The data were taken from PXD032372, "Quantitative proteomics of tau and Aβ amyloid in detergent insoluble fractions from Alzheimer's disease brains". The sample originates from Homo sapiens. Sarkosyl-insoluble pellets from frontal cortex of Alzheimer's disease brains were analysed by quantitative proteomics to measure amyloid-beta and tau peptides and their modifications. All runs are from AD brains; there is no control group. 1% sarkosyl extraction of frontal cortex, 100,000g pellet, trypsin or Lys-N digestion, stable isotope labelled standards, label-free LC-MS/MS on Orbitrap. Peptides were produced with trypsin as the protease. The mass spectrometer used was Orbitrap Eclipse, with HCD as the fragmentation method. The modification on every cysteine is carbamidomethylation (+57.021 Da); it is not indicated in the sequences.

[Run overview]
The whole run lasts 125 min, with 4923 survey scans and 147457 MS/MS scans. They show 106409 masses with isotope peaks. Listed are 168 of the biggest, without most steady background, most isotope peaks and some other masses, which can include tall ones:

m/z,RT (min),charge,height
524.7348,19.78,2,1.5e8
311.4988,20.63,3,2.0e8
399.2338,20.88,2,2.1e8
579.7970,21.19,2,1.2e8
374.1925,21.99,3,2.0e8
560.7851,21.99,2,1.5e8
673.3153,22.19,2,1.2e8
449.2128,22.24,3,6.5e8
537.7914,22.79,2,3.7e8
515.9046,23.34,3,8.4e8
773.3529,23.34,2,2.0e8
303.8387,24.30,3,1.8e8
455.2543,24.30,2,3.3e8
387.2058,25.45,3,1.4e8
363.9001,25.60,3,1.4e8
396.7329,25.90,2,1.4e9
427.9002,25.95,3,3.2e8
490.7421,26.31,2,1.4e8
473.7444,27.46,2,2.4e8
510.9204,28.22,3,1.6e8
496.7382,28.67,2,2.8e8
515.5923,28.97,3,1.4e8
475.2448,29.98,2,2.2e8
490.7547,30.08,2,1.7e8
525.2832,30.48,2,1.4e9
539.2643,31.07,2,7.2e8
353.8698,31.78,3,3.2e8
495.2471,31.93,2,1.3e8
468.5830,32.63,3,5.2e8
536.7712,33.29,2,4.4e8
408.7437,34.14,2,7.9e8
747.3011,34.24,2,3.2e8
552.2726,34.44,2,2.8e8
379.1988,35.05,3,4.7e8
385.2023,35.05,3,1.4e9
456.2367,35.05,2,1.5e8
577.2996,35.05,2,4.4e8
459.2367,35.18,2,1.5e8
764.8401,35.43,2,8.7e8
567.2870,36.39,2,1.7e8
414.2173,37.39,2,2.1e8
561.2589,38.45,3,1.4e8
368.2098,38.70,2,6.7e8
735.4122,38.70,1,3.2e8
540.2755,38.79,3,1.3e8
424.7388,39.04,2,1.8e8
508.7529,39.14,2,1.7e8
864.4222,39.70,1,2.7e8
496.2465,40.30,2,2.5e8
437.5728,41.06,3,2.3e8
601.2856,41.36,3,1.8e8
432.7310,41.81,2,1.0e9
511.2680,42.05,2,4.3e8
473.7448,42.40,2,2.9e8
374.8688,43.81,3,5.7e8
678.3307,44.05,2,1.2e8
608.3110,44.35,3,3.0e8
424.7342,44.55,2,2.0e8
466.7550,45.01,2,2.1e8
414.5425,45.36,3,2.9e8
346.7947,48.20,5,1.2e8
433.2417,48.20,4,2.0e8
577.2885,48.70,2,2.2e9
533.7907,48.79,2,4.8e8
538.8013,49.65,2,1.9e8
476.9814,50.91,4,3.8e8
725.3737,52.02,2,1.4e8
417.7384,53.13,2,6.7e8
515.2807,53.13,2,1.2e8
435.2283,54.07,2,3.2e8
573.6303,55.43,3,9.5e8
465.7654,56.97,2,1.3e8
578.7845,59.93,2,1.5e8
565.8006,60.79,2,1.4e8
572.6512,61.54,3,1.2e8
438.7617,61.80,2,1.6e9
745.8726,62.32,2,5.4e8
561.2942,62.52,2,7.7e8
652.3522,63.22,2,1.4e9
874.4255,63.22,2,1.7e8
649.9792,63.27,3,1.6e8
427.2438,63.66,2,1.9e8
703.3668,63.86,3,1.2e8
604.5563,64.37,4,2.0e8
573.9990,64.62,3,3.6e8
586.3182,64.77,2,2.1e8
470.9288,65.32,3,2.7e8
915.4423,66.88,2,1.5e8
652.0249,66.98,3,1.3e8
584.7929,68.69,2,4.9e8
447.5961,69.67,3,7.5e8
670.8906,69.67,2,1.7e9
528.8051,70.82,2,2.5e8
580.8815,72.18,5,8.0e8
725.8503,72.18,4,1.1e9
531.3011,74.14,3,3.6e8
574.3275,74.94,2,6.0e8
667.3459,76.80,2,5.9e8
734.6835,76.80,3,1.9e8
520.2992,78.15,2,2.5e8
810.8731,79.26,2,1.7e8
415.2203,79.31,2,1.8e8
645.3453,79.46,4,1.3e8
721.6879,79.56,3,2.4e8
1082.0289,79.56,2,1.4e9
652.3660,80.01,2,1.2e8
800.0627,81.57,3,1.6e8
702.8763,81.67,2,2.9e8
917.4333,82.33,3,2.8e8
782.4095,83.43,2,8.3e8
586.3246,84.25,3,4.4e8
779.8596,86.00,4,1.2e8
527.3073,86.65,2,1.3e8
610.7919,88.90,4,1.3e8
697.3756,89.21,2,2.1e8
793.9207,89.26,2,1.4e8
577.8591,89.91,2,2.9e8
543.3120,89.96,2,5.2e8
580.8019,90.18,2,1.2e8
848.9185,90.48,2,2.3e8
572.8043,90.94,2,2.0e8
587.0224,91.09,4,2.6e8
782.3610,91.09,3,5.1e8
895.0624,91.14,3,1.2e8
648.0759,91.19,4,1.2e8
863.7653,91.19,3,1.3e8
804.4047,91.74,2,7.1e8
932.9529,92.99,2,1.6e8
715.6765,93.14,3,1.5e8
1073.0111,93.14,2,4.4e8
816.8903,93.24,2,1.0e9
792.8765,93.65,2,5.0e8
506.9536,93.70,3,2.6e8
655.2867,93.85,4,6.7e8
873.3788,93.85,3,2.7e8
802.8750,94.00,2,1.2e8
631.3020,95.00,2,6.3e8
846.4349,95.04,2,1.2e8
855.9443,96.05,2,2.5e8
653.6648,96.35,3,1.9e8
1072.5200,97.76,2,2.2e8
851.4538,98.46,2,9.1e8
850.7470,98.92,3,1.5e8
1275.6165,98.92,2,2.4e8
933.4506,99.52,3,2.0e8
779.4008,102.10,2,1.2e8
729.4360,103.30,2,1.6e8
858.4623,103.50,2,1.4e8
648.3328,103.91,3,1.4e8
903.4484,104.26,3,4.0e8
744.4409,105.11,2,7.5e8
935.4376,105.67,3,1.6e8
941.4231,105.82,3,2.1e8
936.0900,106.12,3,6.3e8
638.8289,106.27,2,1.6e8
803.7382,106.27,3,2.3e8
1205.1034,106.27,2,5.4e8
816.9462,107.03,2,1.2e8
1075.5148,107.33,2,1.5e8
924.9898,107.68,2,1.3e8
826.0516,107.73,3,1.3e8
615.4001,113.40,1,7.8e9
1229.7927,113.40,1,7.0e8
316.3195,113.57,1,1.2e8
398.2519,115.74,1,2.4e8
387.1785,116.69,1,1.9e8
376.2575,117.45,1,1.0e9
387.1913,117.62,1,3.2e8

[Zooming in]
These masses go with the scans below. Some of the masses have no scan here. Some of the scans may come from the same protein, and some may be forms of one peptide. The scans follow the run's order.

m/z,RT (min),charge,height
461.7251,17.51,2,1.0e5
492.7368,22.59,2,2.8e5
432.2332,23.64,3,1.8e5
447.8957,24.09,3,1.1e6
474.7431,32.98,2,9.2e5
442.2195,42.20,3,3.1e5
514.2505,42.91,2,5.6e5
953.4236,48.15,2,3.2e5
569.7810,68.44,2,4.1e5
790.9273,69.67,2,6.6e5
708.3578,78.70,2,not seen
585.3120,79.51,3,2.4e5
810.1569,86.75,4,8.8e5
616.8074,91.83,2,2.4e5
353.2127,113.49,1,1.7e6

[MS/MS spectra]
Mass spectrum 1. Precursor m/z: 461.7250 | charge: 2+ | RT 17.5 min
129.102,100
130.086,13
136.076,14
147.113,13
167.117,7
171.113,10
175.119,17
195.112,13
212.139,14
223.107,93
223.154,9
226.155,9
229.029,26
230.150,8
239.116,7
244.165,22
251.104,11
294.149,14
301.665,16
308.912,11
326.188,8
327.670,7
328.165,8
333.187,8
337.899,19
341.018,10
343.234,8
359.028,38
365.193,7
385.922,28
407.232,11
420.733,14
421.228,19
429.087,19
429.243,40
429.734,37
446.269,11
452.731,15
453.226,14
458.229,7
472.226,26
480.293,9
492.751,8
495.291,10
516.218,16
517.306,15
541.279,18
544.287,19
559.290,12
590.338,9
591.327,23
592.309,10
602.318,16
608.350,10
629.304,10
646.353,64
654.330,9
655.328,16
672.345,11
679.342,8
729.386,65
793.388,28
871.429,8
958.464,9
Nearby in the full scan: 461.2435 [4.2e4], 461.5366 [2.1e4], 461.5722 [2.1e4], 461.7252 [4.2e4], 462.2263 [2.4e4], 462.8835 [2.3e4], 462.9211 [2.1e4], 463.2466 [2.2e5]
Ion assignments:
  129.102 y1-18
  130.086 y1-17
  136.076 immonium Y
  147.113 y1
  223.107 a2
  230.150 y2-64
  251.104 b2
  294.149 y2
  328.165 y5-17(2+)
  343.234 y3-64
  407.232 y3
  480.293 y4-64
  516.218 b4
  544.287 y4
  608.350 y5-64
  629.304 b5
  655.328 y5-17
  672.345 y5
Ranked matches:
- SYQHIM(ox)K (confidence 99%)

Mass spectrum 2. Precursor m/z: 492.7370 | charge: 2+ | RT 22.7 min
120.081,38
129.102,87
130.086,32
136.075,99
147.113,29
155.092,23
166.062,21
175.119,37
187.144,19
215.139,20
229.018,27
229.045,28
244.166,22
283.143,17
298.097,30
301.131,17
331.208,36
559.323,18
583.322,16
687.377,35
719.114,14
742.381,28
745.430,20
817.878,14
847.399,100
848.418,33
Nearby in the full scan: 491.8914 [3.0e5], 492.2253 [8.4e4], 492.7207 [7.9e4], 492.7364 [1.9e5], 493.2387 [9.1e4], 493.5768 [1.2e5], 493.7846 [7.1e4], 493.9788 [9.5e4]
Ion assignments:
  175.119 y1
  298.097 b2
  331.208 y3
  559.323 y5
  687.377 y6
  847.399 y7
Ranked matches:
- HCQLDVGR (confidence 99%)

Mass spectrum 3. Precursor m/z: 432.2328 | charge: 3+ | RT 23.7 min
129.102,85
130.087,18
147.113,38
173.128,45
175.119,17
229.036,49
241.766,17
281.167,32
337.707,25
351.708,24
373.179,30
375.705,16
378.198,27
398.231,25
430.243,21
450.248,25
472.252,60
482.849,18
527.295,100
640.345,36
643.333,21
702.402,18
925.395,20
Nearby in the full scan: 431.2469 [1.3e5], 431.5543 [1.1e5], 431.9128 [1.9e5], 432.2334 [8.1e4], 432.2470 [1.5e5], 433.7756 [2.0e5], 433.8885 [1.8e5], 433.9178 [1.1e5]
Ion assignments:
  175.119 y1
  373.179 b3
  430.243 y4
  472.252 b4
  527.295 y5
  640.345 b6
Ranked matches:
- RTDVPAQPGPTR (confidence 99%)

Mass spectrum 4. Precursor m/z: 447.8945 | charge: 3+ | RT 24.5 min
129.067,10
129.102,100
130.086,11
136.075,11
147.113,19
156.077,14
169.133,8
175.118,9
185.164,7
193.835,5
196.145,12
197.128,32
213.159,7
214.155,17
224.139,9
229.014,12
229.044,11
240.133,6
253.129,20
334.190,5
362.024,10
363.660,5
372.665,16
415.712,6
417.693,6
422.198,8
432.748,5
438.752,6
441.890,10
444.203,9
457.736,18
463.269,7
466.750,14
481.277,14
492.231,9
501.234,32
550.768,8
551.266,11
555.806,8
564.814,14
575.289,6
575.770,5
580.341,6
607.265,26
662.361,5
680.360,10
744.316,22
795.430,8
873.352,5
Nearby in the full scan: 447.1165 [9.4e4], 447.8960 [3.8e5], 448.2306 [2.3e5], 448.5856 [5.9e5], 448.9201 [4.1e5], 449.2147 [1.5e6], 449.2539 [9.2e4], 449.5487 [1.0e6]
Ion assignments:
  129.102 y1-18
  130.086 y1-17
  136.075 immonium Y
  147.113 y1
  214.155 a2
  224.139 b2-18
  372.665 y5(2+)
  422.198 y6(2+)
  441.890 parent-18(3+)
  444.203 y3
  481.277 b5-18
  492.231 y8-18(2+)
  501.234 y8(2+)
  550.768 y9(2+)
  551.266 y9(2+) isotope
  580.341 b6-18
  607.265 y4
  744.316 y5
Ranked matches:
- QIVSAVHYCHK (confidence 99%)

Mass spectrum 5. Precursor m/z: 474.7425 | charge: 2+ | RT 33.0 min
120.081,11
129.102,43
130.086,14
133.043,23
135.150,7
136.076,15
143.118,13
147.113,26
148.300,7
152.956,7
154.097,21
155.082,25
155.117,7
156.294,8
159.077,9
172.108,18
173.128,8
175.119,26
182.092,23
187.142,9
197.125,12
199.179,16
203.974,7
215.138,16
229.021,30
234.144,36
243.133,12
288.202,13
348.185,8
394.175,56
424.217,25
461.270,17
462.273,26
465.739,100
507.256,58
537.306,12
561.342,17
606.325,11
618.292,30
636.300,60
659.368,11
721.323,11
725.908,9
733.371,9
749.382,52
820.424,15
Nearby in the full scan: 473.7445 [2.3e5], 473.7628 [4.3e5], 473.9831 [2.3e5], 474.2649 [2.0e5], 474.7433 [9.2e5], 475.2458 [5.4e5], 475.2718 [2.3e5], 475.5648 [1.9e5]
Ion assignments:
  129.102 y1-18
  130.086 y1-17
  133.043 immonium C(cam)
  147.113 y1
  172.108 a2
  182.092 b2-18
  215.138 LE-28 internal
  234.144 y2
  243.133 LE internal
  394.175 y3
  424.217 b4-18
  465.739 parent-18(2+)
  507.256 y4
  537.306 b5-18
  618.292 y5-18
  636.300 y5
  749.382 y6
  820.424 y7
Ranked matches:
- QALEICSK (confidence 99%)

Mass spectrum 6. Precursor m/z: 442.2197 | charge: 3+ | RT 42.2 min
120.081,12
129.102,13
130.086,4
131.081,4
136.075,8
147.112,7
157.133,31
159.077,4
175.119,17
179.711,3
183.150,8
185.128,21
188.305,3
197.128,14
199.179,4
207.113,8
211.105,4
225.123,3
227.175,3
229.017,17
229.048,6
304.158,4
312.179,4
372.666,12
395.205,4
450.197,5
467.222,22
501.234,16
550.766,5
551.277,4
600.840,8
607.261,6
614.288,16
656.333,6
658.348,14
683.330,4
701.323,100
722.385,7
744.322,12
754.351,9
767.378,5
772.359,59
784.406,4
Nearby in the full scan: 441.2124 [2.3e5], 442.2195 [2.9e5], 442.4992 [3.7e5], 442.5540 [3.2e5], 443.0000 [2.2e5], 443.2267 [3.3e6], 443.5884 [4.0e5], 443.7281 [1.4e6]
Compared with scan 4, the neutral mass is about 17.02 Da lighter. The peaks in common include that scan's y1, y4, y5, y5(2+), y8(2+) and y9(2+).
Ion assignments:
  129.102 y1-18
  130.086 y1-17
  136.075 immonium Y
  147.112 y1
  197.128 a2
  207.113 b2-18
  225.123 b2
  372.666 y5(2+)
  501.234 y8(2+)
  550.766 y9(2+)
  607.261 y4
  744.322 y5
Ranked matches:
- (pyro)-QIVSAVHYCHK (confidence 99%)

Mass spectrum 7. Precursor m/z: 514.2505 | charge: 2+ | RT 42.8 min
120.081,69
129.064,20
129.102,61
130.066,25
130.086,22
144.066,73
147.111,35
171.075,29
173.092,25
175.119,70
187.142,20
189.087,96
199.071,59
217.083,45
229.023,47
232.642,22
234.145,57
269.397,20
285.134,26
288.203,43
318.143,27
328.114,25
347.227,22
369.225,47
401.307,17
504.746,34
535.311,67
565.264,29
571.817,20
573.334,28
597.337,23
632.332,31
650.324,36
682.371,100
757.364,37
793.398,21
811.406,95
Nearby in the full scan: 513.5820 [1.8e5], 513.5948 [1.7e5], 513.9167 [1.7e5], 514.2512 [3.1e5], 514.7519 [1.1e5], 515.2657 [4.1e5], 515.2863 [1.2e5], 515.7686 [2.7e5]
Ion assignments:
  120.081 immonium F
  129.102 y1-18
  130.086 y1-17
  147.111 y1
  189.087 a2
  199.071 b2-18
  217.083 b2
  234.145 y2
  328.114 b3-18
  347.227 y3
  535.311 y5
  682.371 y6
  793.398 y7-18
  811.406 y7
Ranked matches:
- DTEFSTISK (confidence 99%)

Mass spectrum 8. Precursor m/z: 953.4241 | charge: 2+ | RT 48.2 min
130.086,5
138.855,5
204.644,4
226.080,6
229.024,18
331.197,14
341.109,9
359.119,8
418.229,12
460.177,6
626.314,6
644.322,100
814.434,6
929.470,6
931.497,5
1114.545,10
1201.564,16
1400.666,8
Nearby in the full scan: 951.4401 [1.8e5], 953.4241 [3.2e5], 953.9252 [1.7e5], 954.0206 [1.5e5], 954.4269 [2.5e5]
Ion assignments:
  130.086 y1-17
  226.080 b2-18
  331.197 y3
  341.109 b3-18
  359.119 b3
  418.229 y4
  626.314 y6-18
  644.322 y6
  814.434 y8
  929.470 y9
  1114.545 y11
  1201.564 y12
  1400.666 y14
Ranked matches:
- ENDFAQSGQDAVPESPSK (confidence 99%)

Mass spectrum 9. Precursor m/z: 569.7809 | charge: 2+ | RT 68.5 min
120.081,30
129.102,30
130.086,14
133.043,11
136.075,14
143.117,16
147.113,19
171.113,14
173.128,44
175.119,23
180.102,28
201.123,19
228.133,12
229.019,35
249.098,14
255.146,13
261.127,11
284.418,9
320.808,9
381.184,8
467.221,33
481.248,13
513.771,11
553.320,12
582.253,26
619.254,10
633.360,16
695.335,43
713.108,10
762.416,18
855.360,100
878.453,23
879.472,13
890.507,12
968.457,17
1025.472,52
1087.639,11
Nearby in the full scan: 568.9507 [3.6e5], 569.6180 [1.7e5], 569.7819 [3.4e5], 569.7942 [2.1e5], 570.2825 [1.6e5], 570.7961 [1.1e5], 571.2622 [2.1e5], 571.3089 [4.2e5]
Ion assignments:
  133.043 immonium C(cam)
  136.075 immonium Y
  143.117 a2
  171.113 b2
  175.119 y1
  467.221 y3
  582.253 y4
  695.335 y5
  855.360 y6
  968.457 y7
  1025.472 y8
Ranked matches:
- LGICLDYER (confidence 99%)

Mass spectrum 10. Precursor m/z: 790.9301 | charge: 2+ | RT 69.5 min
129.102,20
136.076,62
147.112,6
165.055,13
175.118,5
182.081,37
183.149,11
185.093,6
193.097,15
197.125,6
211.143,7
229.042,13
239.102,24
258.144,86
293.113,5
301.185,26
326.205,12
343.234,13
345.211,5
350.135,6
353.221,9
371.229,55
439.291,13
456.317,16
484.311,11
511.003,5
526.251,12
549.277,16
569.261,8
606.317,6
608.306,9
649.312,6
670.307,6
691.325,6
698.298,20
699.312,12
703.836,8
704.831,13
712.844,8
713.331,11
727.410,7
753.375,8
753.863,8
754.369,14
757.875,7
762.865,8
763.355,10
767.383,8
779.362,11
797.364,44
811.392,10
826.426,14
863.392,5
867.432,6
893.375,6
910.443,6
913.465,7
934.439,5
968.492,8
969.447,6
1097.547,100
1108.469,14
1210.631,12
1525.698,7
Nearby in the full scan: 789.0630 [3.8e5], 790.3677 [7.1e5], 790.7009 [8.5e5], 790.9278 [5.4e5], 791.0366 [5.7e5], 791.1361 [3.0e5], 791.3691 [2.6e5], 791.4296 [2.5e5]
Ion assignments:
  129.102 y1-18
  147.112 y1
  258.144 b3
  301.185 y3
  343.234 a4
  353.221 b4-18
  371.229 b4
  456.317 a5
  484.311 b5
  526.251 PEAEV internal
  549.277 y11(2+)
  826.426 y8
  913.465 y9
  1097.547 y11
  1210.631 y12
Ranked matches:
- TGVLLPSSPEAEVPGK (confidence 90%)

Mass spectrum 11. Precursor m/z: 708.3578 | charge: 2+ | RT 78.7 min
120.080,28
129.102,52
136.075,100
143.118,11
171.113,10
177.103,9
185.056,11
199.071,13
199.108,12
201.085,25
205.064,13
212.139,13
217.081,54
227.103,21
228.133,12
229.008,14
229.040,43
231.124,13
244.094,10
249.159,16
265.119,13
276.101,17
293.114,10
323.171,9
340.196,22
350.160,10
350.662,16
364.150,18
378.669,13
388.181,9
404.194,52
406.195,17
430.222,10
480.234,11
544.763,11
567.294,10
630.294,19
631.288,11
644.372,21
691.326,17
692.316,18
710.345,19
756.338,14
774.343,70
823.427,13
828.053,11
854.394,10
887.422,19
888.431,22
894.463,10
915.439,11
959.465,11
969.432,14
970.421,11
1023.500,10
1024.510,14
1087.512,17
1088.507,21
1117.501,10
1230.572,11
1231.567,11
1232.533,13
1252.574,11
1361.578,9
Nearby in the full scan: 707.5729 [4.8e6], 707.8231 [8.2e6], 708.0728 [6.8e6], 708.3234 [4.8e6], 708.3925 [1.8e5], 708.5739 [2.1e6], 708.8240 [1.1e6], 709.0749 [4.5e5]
Ion assignments:
  129.102 y1-18
  544.763 y9(2+)
  915.439 b9
  1088.507 y9
  1252.574 b12-17
Ranked matches:
- KAAGQGDMRQEPK (confidence 50%)
Another precursor seems to contribute: KM(ox)GAPESGLAEYLFDKHTLGDSDNES, charge 4, m/z 707.57; its peaks: b4 404.194, b6 630.294, b8 774.343, b11 1087.512

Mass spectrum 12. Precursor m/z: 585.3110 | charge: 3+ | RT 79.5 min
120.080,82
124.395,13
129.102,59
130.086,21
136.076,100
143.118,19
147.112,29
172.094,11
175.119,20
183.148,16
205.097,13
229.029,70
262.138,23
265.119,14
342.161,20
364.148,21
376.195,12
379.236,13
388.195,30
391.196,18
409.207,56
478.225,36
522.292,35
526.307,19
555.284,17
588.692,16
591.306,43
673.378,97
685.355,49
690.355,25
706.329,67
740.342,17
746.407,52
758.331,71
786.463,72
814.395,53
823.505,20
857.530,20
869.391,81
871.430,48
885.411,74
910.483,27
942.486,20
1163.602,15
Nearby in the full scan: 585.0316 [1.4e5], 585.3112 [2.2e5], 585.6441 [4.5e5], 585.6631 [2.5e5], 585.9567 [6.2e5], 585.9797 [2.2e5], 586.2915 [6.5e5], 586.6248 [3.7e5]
Ion assignments:
  120.080 immonium F
  136.076 immonium Y
  175.119 y1
  391.196 y3
  478.225 y4
  526.307 b5
  591.306 y5
  673.378 b6
  706.329 y6
  786.463 b7
  869.391 y7
  1163.602 b10
Ranked matches:
- RAQGIFLVYDISSER (confidence 99%)
Another precursor seems to contribute: KMGAPESGLAEYLFDK, charge 3, m/z 585.96; its peaks: y1 147.112, y2 262.138, y3 409.207, y4 522.292, y5 685.355, y6 814.395, b9 871.430

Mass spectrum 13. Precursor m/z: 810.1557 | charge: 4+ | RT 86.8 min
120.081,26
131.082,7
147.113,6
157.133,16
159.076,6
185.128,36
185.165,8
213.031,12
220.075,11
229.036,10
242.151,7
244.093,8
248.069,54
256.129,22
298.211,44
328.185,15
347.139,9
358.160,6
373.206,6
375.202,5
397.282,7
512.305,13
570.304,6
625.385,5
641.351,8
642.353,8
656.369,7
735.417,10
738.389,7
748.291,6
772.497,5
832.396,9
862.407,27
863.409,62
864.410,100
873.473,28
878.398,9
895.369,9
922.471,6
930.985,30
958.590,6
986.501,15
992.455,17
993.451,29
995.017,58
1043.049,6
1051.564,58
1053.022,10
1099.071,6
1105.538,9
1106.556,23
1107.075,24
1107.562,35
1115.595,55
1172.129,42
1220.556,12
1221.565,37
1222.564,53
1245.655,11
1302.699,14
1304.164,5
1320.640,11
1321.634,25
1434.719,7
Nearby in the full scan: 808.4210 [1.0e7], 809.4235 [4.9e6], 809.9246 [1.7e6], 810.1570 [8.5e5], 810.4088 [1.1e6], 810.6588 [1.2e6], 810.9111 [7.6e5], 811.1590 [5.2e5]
Ion assignments:
  120.081 immonium F
  147.113 y1
  220.075 a2
  248.069 b2
  347.139 b3
  375.202 NFL internal
  735.417 y12(2+)
  748.291 b7
  873.473 y14(2+)
  895.369 b8
  922.471 y15-17(2+)
  930.985 y15(2+)
  986.501 y16-17(2+)
  995.017 y16(2+)
  1043.049 y17-17(2+)
  1051.564 y17(2+)
  1107.075 y18-17(2+)
  1115.595 y18(2+)
  1172.129 y19(2+)
  1245.655 y20(2+)
  1302.699 y21(2+)
Ranked matches:
- SCVSAENFLQIQDFEGLQNRPRPQYLK (confidence 90%)

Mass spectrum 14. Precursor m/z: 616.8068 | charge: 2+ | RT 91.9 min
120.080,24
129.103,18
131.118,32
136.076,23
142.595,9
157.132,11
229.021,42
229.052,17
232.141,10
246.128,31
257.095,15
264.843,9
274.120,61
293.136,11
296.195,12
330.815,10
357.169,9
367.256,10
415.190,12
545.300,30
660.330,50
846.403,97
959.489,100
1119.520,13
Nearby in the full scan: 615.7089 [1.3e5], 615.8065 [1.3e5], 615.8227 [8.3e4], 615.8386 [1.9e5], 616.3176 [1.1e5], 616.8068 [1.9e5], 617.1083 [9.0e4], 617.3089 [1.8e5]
Ion assignments:
  232.141 y2
  246.128 a2
  274.120 b2
  415.190 y4-17
  545.300 y5
  660.330 y6
  846.403 y7
  959.489 y8
  1119.520 y9
Ranked matches:
- LCLWDLAEGR (confidence 99%)

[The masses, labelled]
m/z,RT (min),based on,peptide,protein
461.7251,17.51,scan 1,SYQHIM(ox)K,RAB15
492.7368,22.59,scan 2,HCQLDVGR,TRIM46
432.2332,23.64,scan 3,RTDVPAQPGPTR,TRIM46
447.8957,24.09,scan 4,QIVSAVHYCHK,NUAK1
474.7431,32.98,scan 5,QALEICSK,NUAK1
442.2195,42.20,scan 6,(pyro)-QIVSAVHYCHK,NUAK1
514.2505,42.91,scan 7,DTEFSTISK,GABRA3
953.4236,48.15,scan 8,ENDFAQSGQDAVPESPSK,NUAK1
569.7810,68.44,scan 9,LGICLDYER,TRIM46
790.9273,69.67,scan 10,TGVLLPSSPEAEVPGK,NUAK1
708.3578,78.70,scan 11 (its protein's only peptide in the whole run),KAAGQGDMRQEPK (uncertain),"HMGN5, if the peptide is right (rests on one peptide)"
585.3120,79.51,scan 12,RAQGIFLVYDISSER,RAB15
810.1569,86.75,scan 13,SCVSAENFLQIQDFEGLQNRPRPQYLK,NUAK1
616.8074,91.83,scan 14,LCLWDLAEGR,GNB1L
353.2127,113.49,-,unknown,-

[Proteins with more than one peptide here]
- Scans 1 and 12: 2 peptides of Ras-related protein Rab-15 (RAB15, P59190). These scans cover residues 80-101 of its 212 residues.
- Scans 2, 3 and 9: 3 peptides of Tripartite motif-containing protein 46 (TRIM46, Q7Z4K8). These scans cover residues 409-416, 468-479 and 691-699 of its 759 residues.
- Scans 4, 5, 6, 8, 10 and 13: 5 peptides of NUAK family SNF1-like kinase 1 (NUAK1, O60285). These scans cover residues 161-171, 374-391, 438-453, 600-626 and 652-659 of its 661 residues.